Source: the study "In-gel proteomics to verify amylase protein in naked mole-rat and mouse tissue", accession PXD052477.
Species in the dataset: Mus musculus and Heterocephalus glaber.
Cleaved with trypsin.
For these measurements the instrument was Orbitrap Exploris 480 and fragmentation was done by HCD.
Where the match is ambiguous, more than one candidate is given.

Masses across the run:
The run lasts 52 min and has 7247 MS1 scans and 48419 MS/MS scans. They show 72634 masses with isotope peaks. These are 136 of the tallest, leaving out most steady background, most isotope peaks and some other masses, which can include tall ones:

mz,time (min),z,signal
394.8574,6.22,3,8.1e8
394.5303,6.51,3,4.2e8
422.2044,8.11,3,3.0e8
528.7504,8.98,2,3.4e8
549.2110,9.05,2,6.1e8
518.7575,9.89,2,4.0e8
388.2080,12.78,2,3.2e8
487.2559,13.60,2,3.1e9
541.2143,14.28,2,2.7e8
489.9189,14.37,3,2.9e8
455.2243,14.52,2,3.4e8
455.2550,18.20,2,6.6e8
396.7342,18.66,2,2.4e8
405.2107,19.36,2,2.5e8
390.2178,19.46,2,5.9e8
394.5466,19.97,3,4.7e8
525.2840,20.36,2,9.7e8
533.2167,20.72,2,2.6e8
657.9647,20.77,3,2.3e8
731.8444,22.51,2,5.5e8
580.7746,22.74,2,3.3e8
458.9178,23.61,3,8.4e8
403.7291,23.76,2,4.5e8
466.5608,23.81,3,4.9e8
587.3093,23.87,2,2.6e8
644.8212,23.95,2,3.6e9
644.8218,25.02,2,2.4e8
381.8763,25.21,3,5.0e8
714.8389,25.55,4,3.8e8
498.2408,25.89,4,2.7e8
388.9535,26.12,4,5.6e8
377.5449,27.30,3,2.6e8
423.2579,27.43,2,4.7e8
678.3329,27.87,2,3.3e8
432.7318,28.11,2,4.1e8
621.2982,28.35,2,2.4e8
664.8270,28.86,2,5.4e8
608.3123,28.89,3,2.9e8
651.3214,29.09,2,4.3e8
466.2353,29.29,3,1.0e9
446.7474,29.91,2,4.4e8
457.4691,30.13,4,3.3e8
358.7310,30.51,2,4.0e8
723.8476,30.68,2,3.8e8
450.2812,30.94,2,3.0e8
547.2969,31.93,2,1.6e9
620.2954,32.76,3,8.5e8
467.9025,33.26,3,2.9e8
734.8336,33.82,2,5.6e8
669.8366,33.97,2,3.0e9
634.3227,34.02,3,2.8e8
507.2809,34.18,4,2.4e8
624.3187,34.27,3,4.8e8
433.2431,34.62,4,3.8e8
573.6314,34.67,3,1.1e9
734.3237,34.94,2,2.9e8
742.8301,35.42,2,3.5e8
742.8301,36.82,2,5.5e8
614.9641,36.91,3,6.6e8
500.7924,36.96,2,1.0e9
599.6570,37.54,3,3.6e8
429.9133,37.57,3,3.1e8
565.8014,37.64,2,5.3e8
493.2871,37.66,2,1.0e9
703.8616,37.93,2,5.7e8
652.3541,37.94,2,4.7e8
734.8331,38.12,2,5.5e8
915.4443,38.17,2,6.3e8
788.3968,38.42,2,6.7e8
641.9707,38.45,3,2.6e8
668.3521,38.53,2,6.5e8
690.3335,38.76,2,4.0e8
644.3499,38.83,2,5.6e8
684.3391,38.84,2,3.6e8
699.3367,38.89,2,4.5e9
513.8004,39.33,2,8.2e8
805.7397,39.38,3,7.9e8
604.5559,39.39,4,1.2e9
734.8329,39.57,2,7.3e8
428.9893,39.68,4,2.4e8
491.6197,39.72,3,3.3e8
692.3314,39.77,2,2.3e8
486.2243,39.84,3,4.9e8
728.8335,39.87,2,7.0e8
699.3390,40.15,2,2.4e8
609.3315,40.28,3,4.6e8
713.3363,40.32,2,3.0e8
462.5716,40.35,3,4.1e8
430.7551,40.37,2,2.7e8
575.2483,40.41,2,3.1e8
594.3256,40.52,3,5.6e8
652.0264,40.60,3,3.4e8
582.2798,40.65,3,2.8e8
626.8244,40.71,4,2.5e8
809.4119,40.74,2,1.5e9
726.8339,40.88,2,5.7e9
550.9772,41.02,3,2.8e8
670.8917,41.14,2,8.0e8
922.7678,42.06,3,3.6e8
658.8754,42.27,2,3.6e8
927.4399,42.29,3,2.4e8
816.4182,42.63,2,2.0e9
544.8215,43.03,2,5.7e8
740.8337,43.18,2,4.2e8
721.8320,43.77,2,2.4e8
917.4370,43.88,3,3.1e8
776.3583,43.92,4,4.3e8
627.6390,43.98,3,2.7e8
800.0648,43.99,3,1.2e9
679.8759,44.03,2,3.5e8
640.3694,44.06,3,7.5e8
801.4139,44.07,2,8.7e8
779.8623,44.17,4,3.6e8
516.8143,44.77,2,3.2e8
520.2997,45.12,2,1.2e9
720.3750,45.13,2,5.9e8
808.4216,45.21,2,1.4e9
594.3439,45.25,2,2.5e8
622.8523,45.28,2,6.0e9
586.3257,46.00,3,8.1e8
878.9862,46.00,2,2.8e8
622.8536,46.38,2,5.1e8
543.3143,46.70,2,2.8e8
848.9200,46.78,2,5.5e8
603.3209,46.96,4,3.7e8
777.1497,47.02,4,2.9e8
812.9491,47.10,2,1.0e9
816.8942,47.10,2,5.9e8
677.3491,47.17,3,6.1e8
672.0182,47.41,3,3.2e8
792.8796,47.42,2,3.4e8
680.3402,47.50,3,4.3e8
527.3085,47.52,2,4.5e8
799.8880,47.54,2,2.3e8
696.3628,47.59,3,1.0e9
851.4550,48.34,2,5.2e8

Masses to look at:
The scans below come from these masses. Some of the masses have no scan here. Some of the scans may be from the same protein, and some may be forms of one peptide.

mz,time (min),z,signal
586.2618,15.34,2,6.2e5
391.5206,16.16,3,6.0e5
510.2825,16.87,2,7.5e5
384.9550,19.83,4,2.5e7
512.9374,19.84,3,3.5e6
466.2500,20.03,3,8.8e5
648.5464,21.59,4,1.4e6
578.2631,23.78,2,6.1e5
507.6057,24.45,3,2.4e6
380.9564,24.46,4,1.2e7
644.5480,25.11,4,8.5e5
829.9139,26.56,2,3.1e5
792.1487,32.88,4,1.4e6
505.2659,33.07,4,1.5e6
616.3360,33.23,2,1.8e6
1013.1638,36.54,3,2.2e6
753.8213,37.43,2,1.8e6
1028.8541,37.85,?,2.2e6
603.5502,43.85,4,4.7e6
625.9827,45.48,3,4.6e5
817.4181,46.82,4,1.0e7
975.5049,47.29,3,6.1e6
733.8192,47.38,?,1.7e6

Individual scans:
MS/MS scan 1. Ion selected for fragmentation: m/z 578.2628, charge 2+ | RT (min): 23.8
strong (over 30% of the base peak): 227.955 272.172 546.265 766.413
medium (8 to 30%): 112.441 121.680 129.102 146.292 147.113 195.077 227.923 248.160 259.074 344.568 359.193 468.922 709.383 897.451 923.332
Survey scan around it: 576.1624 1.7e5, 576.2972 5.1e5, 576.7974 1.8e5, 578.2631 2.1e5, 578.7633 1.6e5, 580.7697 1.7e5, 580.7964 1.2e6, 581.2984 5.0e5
Top candidate: [-17.0265]-QM[+15.9949]MGGFKETK, 99%
From: Protein kinase C and casein kinase substrate in neurons protein 2 (Pacsin2, Q9WVE8, Mus musculus)
Ions assigned: 546.265 = prec-CH4SO^2+, 766.413 = y7, 248.160 = y2, 195.077 = b2-CH4SO, 259.074 = b2, 709.383 = y6, 359.193 = y3-H2O, 897.451 = y8, 147.113 = y1, 129.102 = y1-H2O

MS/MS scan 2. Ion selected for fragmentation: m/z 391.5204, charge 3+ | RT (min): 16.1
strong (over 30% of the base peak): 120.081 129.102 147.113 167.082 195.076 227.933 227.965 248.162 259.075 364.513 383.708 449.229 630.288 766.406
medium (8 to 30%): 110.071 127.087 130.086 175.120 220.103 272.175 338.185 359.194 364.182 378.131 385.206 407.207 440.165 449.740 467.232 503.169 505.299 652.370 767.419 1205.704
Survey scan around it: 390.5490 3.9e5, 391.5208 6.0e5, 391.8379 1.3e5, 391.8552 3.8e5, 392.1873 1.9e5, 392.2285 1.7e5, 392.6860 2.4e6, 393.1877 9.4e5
Compared with scan 1, this peptide measures about 17.03 Da heavier. Shared peaks include scan 1's y1, y2 and y7.
Top candidate: QM[+15.9949]MGGFKETK, 95%
From: Protein kinase C and casein kinase substrate in neurons protein 2 (Pacsin2, Q9WVE8, Mus musculus)
Ions assigned: 129.102 = y1-H2O, 766.406 = y7, 449.229 = y8^2+, 120.081 = imm. F, 248.162 = y2, 147.113 = y1, 383.708 = y7^2+, 259.075 = b2-NH3, 359.194 = y3-H2O, 130.086 = y1-NH3, 505.299 = y4, 652.370 = y5

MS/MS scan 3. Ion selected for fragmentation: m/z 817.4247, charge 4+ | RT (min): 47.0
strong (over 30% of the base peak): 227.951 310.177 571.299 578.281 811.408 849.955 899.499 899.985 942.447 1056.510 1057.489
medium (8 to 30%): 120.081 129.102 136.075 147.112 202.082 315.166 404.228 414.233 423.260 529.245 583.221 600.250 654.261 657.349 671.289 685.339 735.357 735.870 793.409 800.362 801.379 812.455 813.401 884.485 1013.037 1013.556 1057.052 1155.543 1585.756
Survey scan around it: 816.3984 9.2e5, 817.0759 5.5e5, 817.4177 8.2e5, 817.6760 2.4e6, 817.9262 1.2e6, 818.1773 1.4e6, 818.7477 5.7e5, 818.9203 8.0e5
Top candidate: WRVENQENVSNLVIDDTELKQVAYIYK, 99%
From: Adenylyl cyclase-associated protein 1 (Cap1, P40124, Mus musculus)
Ions assigned: 849.955 = y14^2+, 942.447 = b7, 310.177 = y2, 899.499 = y15^2+, 578.281 = b9^2+, 571.299 = b4, 685.339 = b5, 136.075 = imm. Y, 202.082 = internal SN, 147.112 = y1, 315.166 = internal SNL, 813.401 = b6, 793.409 = y13^2+, 129.102 = y1-H2O, 423.260 = y3, 414.233 = internal VSNL, 657.349 = y5, 1013.037 = y17^2+, 735.357 = b12^2+, 884.485 = y7, 1155.543 = b9

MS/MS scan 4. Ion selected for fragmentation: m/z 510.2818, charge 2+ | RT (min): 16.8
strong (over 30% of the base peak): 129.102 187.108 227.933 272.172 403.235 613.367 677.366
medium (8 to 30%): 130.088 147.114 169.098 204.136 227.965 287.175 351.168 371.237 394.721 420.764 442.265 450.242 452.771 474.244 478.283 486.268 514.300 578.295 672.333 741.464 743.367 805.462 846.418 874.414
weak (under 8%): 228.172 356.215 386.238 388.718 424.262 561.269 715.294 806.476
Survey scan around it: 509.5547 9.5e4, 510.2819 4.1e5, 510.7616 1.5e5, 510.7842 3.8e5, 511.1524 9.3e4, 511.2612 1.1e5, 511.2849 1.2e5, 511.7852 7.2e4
Top candidate: DVKVQVM[+15.9949]GK, 99%
From: Adenylyl cyclase-associated protein 1 (Cap1, P40124, Mus musculus)
Ions assigned: 129.102 = y1-H2O, 403.235 = y7^2+, 677.366 = y6, 187.108 = a2, 613.367 = y6-CH4SO, 805.462 = y7, 478.283 = prec-CH4SO^2+, 371.237 = y7-CH4SO^2+, 578.295 = y5, 147.114 = y1, 741.464 = y7-CH4SO, 450.242 = y4, 351.168 = y3, 442.265 = b4, 130.088 = y1-NH3, 394.721 = y7-NH3^2+, 204.136 = y2, 452.771 = y8^2+, 514.300 = y5-CH4SO, 561.269 = y5-NH3, 386.238 = y4-CH4SO, 424.262 = b4-H2O
Probable second peptide in the scan: RLTDADAMK/2 at m/z 510.76, with 486.268 = b4, 672.333 = b6, 743.367 = b7, 874.414 = b8

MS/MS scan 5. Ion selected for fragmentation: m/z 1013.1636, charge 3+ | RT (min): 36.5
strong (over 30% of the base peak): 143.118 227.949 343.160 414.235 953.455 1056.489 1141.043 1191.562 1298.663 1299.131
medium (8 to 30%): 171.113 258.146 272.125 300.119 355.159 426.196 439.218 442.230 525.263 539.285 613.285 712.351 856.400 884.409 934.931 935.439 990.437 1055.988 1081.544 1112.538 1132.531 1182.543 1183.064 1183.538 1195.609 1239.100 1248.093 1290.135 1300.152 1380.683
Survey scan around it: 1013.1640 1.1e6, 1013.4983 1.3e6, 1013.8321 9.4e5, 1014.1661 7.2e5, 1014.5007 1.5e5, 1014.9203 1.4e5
Top candidate: AVDGVTLTGINQTGDQSGQNKPGSVSSYEK, 99%
From: a variant or close relative of Protein kinase C and casein kinase substrate in neurons protein 2 (Pacsin2, Q9WVE8, Mus musculus)
Ions assigned: 953.455 = y9, 343.160 = b4, 1191.562 = y23^2+, 1141.043 = y22^2+, 1056.489 = y20^2+ 13C, 143.118 = a2, 414.235 = a5, 1248.093 = y24^2+, 1055.988 = y20^2+, 935.439 = y9-H2O, 613.285 = y5, 272.125 = internal VDG, 171.113 = b2, 1132.531 = y22-NH3^2+, 1081.544 = y10, 856.400 = y8, 1290.135 = y25-NH3^2+, 525.263 = b6-H2O, 884.409 = y17^2+, 439.218 = y3, 1183.064 = y23-NH3^2+, 934.931 = y18^2+, 258.146 = a3, 1380.683 = y13, 990.437 = y19-NH3^2+, 1300.152 = b27^2+, 1112.538 = y21^2+, 442.230 = b5, 1195.609 = y11, 712.351 = y6, 1239.100 = y24-H2O^2+, 1182.543 = y23-H2O^2+

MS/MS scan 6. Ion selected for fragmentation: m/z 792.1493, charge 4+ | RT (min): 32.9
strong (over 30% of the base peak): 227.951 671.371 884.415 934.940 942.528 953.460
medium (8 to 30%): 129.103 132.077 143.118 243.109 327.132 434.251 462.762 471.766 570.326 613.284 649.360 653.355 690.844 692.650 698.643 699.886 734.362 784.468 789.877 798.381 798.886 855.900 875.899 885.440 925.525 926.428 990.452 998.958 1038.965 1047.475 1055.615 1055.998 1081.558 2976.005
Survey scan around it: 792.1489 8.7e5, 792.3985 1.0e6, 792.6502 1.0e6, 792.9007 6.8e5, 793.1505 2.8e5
Against scan 5, the neutral mass is about 128.10 Da heavier. Shared peaks include scan 5's y5, y9, y10, y17^2+, y18^2+ and y20^2+. Moved by the same mass: scan 5's b5 to 570.326 (b6 here).
Top candidate: KAVDGVTLTGINQTGDQSGQNKPGSVSSYEK, 99%
From: a variant or close relative of Protein kinase C and casein kinase substrate in neurons protein 2 (Pacsin2, Q9WVE8, Mus musculus)
Ions assigned: 953.460 = y9, 942.528 = b10, 884.415 = y17^2+, 934.940 = y18^2+, 671.371 = b7, 784.468 = b8, 1055.998 = y20^2+, 570.326 = b6, 1055.615 = b11, 789.877 = y15-NH3^2+, 990.452 = y19-NH3^2+, 129.103 = y1-H2O, 462.762 = b10-H2O^2+, 855.900 = y16^2+, 613.284 = y5, 690.844 = y13^2+, 998.958 = y19^2+, 734.362 = y14^2+, 243.109 = internal NQ, 1047.475 = y20-NH3^2+, 649.360 = b13^2+, 926.428 = y18-NH3^2+, 653.355 = b7-H2O, 434.251 = b9-H2O^2+, 798.886 = y15^2+ 13C, 798.381 = y15^2+, 699.886 = b14^2+, 875.899 = y17-NH3^2+, 471.766 = b10^2+, 1081.558 = y10

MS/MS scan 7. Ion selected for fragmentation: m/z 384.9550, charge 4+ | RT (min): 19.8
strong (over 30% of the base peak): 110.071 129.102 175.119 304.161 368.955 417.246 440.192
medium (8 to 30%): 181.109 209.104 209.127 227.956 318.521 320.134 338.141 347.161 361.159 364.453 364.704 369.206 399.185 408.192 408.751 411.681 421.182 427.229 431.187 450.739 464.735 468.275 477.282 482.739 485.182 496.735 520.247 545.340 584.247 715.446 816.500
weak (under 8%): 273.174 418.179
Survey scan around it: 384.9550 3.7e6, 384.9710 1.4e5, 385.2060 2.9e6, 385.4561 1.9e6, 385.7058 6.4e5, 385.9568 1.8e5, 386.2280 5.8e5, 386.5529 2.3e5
Top candidate: HAEM[+15.9949]VHTGLKLER, 99%
From: Adenylyl cyclase-associated protein 1 (Cap1, P40124, Mus musculus)
Ions assigned: 110.071 = imm. H, 417.246 = y3, 304.161 = y2, 175.119 = y1, 368.955 = prec-CH4SO^4+, 440.192 = b8^2+, 369.206 = prec-CH4SO^4+ 13C, 408.751 = y7^2+, 431.187 = b8-H2O^2+, 209.104 = b2, 545.340 = y4, 477.282 = y8^2+, 421.182 = b4-CH4SO, 468.275 = y8-H2O^2+, 361.159 = b6^2+, 715.446 = y6, 320.134 = b3-H2O, 816.500 = y7, 209.127 = y3^2+, 496.735 = b9^2+, 584.247 = b5, 485.182 = b4, 318.521 = y8^3+, 411.681 = b7^2+, 181.109 = a2, 273.174 = y4^2+

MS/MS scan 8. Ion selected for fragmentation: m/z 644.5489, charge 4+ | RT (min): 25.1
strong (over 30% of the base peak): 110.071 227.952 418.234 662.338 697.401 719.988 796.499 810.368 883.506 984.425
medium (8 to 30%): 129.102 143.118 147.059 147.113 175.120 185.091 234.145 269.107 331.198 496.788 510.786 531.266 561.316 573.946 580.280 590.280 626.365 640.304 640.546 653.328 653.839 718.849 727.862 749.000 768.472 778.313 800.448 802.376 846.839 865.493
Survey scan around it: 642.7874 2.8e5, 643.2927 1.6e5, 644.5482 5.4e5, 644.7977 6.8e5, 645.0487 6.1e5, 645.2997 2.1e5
Top candidate: AVGRLEAVSHTSDMHC[+71.0371]GYGDSPSK, 75%
From: Adenylyl cyclase-associated protein 1 (Cap1, P40124, Mus musculus), if the peptide is right
Ions assigned: 662.338 = b13^2+, 110.071 = imm. H, 810.368 = y8, 883.506 = b9, 697.401 = b7, 984.425 = y9, 719.988 = b20^3+, 418.234 = y4, 331.198 = y3, 778.313 = y14^2+, 653.328 = b13-H2O^2+, 590.280 = y6, 727.862 = b14^2+, 865.493 = b9-H2O, 626.365 = b6, 129.102 = y1-H2O, 718.849 = b14-H2O^2+, 510.786 = b10^2+, 234.145 = y2, 749.000 = b21^3+, 846.839 = y15^2+, 185.091 = internal SP, 143.118 = a2, 269.107 = internal MH, 147.113 = y1, 561.316 = b11^2+, 531.266 = b15^3+

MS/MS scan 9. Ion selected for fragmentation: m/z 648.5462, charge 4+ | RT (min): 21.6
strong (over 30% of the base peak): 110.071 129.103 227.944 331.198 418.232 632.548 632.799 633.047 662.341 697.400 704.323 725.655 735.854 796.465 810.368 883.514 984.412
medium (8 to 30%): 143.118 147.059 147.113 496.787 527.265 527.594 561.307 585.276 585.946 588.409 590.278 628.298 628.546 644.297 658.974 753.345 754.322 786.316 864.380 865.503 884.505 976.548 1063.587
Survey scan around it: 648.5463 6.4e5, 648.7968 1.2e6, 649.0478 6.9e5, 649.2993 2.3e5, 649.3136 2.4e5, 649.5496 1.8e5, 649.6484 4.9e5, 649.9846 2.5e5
Top candidate: AVGRLEAVSHTSDM[+15.9949]HC[+71.0371]GYGDSPSK, 90%
From: Adenylyl cyclase-associated protein 1 (Cap1, P40124, Mus musculus)
Ions assigned: 110.071 = imm. H, 810.368 = y8, 662.341 = b13^2+, 632.799 = prec-CH4SO^4+ 13C, 883.514 = b9, 984.412 = y9, 418.232 = y4, 697.400 = b7, 796.465 = b8, 331.198 = y3, 633.047 = prec-CH4SO^4+ 13C2, 735.854 = b14^2+, 129.103 = y1-H2O, 632.548 = prec-CH4SO^4+, 590.278 = y6, 786.316 = y14^2+, 644.297 = prec-NH3^4+, 143.118 = a2, 561.307 = b11^2+, 754.322 = b21^3+, 753.345 = y7, 147.113 = y1, 865.503 = b9-H2O

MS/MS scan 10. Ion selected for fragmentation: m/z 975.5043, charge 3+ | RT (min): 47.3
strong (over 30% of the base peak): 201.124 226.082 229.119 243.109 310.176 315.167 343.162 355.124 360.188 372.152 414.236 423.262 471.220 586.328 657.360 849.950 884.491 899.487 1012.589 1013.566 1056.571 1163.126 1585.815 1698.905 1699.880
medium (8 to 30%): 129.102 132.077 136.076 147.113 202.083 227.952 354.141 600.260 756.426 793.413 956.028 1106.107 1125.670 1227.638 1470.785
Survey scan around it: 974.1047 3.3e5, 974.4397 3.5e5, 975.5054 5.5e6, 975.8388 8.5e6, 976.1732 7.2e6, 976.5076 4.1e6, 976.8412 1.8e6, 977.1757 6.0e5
Relative to scan 3, the neutral mass is about 342.18 Da lighter. The peaks in common include that scan's y1, y2, y3, y5, y7, y13^2+, y14^2+ and y15^2+. Shifted by that mass: scan 3's b4 to 229.119 (b2 here), b5 to 343.162 (b3 here), b6 to 471.220 (b4 here), b7 to 600.260 (b5 here).
Top candidate: VENQENVSNLVIDDTELKQVAYIYK, 99%
From: Adenylyl cyclase-associated protein 1 (Cap1, P40124, Mus musculus)
Ions assigned: 1056.571 = y18^2+, 310.176 = y2, 229.119 = b2, 243.109 = internal NQ, 201.124 = a2, 315.167 = a3, 899.487 = y15^2+, 1698.905 = y14, 849.950 = y14^2+, 657.360 = y5, 372.152 = internal ENQ, 884.491 = y7, 1585.815 = y13, 414.236 = internal VSNL, 343.162 = b3, 586.328 = y4, 423.262 = y3, 1163.126 = y20^2+, 471.220 = b4, 1012.589 = y8, 756.426 = y6, 1125.670 = y9, 136.076 = imm. Y, 793.413 = y13^2+, 1106.107 = y19^2+, 147.113 = y1, 956.028 = y16^2+, 1227.638 = y21^2+, 202.083 = internal SN, 129.102 = y1-H2O, 600.260 = b5, 1470.785 = y12, 354.141 = internal ENQ-H2O

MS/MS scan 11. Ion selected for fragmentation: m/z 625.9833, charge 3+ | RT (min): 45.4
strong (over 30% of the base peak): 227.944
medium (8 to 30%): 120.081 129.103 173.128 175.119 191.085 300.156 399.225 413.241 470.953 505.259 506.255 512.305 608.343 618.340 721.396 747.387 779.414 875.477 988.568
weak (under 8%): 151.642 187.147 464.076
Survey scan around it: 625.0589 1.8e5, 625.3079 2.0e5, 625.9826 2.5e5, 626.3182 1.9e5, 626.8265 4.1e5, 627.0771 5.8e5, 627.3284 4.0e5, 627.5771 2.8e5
Top candidate: M[+15.9949]ATDPENIIKEIAVC[+57.0215]R, 99%
From: Synaptophysin (Syp, A0AAX6QFE0, Heterocephalus glaber)
Ions assigned: 747.387 = y6, 721.396 = y12^2+, 875.477 = y7, 413.241 = internal EIAV, 988.568 = y8, 505.259 = y4, 618.340 = y5, 175.119 = y1, 191.085 = a2, 608.343 = y10^2+

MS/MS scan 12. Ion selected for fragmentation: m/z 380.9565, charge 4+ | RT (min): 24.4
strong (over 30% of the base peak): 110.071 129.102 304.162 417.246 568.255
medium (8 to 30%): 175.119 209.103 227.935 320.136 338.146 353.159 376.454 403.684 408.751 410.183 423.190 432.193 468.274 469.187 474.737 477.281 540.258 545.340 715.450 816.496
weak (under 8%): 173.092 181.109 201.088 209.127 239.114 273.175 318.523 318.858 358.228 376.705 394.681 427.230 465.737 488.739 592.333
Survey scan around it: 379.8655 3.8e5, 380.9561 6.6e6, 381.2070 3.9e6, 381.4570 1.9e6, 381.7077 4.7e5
Against scan 7, the neutral mass is about 15.99 Da lighter. The peaks in common include that scan's y3^2+, y4, y4^2+, y6, y7, y7^2+, y8^2+ and y8^3+. Shifted by that mass, divided by the ion's charge: that scan's b4 to 469.187, b5 to 568.255, b6^2+ to 353.159, b7^2+ to 403.684, b8^2+ to 432.193.
Top candidate: HAEMVHTGLKLER, 99%
From: Adenylyl cyclase-associated protein 1 (Cap1, P40124, Mus musculus)
Ions assigned: 110.071 = imm. H, 417.246 = y3, 304.162 = y2, 568.255 = b5, 423.190 = b8-H2O^2+, 432.193 = b8^2+, 175.119 = y1, 468.274 = y8-H2O^2+, 338.146 = b3, 469.187 = b4, 209.103 = b2, 477.281 = y8^2+, 408.751 = y7^2+, 545.340 = y4, 816.496 = y7, 353.159 = b6^2+, 320.136 = b3-H2O, 715.450 = y6, 403.684 = b7^2+, 376.454 = prec-H2O^4+, 540.258 = a5, 394.681 = b7-H2O^2+, 358.228 = y6^2+, 488.739 = b9^2+, 592.333 = y10^2+, 318.858 = y8^3+ 13C, 239.114 = internal HT, 209.127 = y3^2+, 376.705 = prec-H2O^4+ 13C, 181.109 = a2, 173.092 = internal AE-CO, 318.523 = y8^3+, 273.175 = y4^2+, 201.088 = internal AE

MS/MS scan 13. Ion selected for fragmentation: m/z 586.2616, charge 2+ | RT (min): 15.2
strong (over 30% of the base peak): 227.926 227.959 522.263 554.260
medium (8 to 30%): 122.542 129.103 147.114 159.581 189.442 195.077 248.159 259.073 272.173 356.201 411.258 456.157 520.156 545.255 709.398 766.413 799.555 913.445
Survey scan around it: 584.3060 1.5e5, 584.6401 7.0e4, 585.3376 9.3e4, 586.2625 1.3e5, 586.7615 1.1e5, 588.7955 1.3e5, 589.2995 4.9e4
Compared with scan 1, this peptide measures about 16.00 Da heavier. Recurring here: that scan's b2, y1, y2, y6 and y7. Shifted by that mass: that scan's y8 to 913.445.
Top candidate: [-17.0265]-QM[+15.9949]M[+15.9949]GGFKETK, 99%
From: Protein kinase C and casein kinase substrate in neurons protein 2 (Pacsin2, Q9WVE8, Mus musculus)
Ions assigned: 554.260 = prec-CH4SO^2+, 248.159 = y2, 766.413 = y7, 129.103 = y1-H2O, 195.077 = b2-CH4SO, 259.073 = b2, 709.398 = y6, 456.157 = b5-CH4SO, 913.445 = y8, 147.114 = y1, 520.156 = b5

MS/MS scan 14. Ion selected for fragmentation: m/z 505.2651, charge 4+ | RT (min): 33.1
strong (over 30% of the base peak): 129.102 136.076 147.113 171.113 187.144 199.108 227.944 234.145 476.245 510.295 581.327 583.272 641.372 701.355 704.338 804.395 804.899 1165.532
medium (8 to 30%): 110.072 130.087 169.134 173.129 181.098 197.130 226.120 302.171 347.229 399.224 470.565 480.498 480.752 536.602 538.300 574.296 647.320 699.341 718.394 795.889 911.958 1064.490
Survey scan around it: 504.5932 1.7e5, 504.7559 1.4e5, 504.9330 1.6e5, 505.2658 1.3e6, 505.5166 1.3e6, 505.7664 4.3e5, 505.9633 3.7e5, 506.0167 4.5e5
Top candidate: VPTISINKTDGC[+71.0371]HAYLSK, 70%
From: Adenylyl cyclase-associated protein 1 (Cap1, P40124, Mus musculus), if the peptide is right
Ions assigned: 804.899 = y14^2+ 13C, 129.102 = y1-H2O, 234.145 = y2, 199.108 = internal PT, 804.395 = y14^2+, 581.327 = y5, 136.076 = imm. Y, 701.355 = y6-NH3, 171.113 = internal PT-CO, 704.338 = y12^2+, 147.113 = y1, 1165.532 = y10, 583.272 = y10^2+, 510.295 = y4, 347.229 = y3, 130.087 = y1-NH3, 181.098 = internal PT-H2O, 480.498 = y17^4+, 169.134 = a2, 795.889 = y14-NH3^2+, 110.072 = imm. H, 1064.490 = y9, 399.224 = internal PTIS, 302.171 = internal TIS, 574.296 = y15^3+, 480.752 = y17^4+ 13C, 197.130 = b2, 647.320 = y11^2+, 536.602 = y14^3+, 718.394 = y6

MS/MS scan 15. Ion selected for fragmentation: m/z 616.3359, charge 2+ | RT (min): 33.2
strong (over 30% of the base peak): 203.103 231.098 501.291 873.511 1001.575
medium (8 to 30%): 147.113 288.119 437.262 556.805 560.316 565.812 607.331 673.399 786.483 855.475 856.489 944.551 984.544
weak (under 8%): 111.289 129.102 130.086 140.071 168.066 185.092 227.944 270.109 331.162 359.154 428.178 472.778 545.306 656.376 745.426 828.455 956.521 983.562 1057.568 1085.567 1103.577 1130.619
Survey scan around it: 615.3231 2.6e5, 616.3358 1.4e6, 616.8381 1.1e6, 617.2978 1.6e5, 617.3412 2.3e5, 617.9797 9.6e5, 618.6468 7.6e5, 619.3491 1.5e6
Top candidate: unassigned

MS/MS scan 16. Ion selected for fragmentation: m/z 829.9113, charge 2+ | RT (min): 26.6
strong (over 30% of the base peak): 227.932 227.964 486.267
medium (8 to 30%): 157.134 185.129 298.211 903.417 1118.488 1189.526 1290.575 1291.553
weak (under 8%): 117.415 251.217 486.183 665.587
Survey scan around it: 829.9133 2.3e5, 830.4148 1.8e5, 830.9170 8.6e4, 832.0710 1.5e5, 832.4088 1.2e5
Top candidate: ALLATASQC[+57.0215]QQ[+0.9840]PAGNK, 35% / ALLATASQ[+0.9840]C[+57.0215]QQPAGNK, 30% / ALLATASQC[+57.0215]Q[+0.9840]QPAGNK, 25%
The site of the modification is ambiguous.
From: Adenylyl cyclase-associated protein 1 (Cap1, P40124, Mus musculus)
Ions assigned for the first candidate: 486.267 = y5, 185.129 = b2, 1118.488 = y10, 298.211 = b3, 1189.526 = y11, 157.134 = a2, 1290.575 = y12

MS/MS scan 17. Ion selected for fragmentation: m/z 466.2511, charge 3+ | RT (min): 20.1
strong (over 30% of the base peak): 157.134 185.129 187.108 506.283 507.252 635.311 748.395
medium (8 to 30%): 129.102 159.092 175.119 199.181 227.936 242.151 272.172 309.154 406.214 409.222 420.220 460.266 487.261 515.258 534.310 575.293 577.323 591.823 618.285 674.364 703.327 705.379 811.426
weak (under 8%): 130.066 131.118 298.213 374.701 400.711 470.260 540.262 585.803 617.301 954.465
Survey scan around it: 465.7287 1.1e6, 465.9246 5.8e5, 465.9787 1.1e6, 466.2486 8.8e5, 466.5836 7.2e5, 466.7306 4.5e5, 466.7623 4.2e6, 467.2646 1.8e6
Top candidate: DVDKKHVDWVR, 99%
From: Adenylyl cyclase-associated protein 1 (Cap1, P40124, Mus musculus)
Ions assigned: 187.108 = a2, 159.092 = imm. W, 811.426 = y6, 575.293 = y4, 591.823 = y9^2+, 674.364 = y5, 460.266 = y3, 175.119 = y1, 406.214 = y6^2+, 534.310 = y8^2+, 470.260 = y7^2+
Probable second peptide in the scan: ALLQSSASR/2 at m/z 466.76, with 185.129 = b2, 298.213 = b3, 420.220 = y4, 507.252 = y5, 635.311 = y6, 748.395 = y7

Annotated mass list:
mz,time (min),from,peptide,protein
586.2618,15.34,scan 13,[-17.0265]-QM[+15.9949]M[+15.9949]GGFKETK,Pacsin2
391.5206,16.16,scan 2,QM[+15.9949]MGGFKETK,Pacsin2
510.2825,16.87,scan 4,DVKVQVM[+15.9949]GK,Cap1
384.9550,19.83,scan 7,HAEM[+15.9949]VHTGLKLER,Cap1
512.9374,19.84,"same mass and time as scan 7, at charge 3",HAEM[+15.9949]VHTGLKLER,Cap1
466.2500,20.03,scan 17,DVDKKHVDWVR,Cap1
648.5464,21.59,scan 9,AVGRLEAVSHTSDM[+15.9949]HC[+71.0371]GYGDSPSK,Cap1
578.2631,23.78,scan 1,[-17.0265]-QM[+15.9949]MGGFKETK,Pacsin2
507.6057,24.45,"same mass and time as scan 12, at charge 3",HAEMVHTGLKLER,Cap1
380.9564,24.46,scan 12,HAEMVHTGLKLER,Cap1
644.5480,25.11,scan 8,AVGRLEAVSHTSDMHC[+71.0371]GYGDSPSK (uncertain),"Cap1, if the peptide is right"
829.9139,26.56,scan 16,ALLATASQC[+57.0215]QQ[+0.9840]PAGNK (site uncertain),Cap1
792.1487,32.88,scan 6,KAVDGVTLTGINQTGDQSGQNKPGSVSSYEK,a variant or close relative of Pacsin2
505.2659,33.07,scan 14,VPTISINKTDGC[+71.0371]HAYLSK (uncertain),"Cap1, if the peptide is right"
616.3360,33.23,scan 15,unlabelled,-
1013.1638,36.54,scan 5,AVDGVTLTGINQTGDQSGQNKPGSVSSYEK,a variant or close relative of Pacsin2
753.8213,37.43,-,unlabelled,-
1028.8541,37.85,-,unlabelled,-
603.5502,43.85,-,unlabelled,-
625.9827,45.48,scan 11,M[+15.9949]ATDPENIIKEIAVC[+57.0215]R,Syp
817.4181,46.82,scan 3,WRVENQENVSNLVIDDTELKQVAYIYK,Cap1
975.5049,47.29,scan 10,VENQENVSNLVIDDTELKQVAYIYK,Cap1
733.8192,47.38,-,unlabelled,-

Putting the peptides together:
- Scans 1, 2, 5, 6 and 13: 3 peptides of Protein kinase C and casein kinase substrate in neurons protein 2 (Pacsin2, Q9WVE8, Mus musculus) or of its close relatives.
- Scans 3, 4, 7, 9, 10, 12, 16 and 17: 7 peptides of Adenylyl cyclase-associated protein 1 (Cap1, P40124, Mus musculus). These scans cover residues 14-37, 71-99, 173-183, 328-354 and 395-403 of its 474 residues. Scans 8 and 14 may belong here too.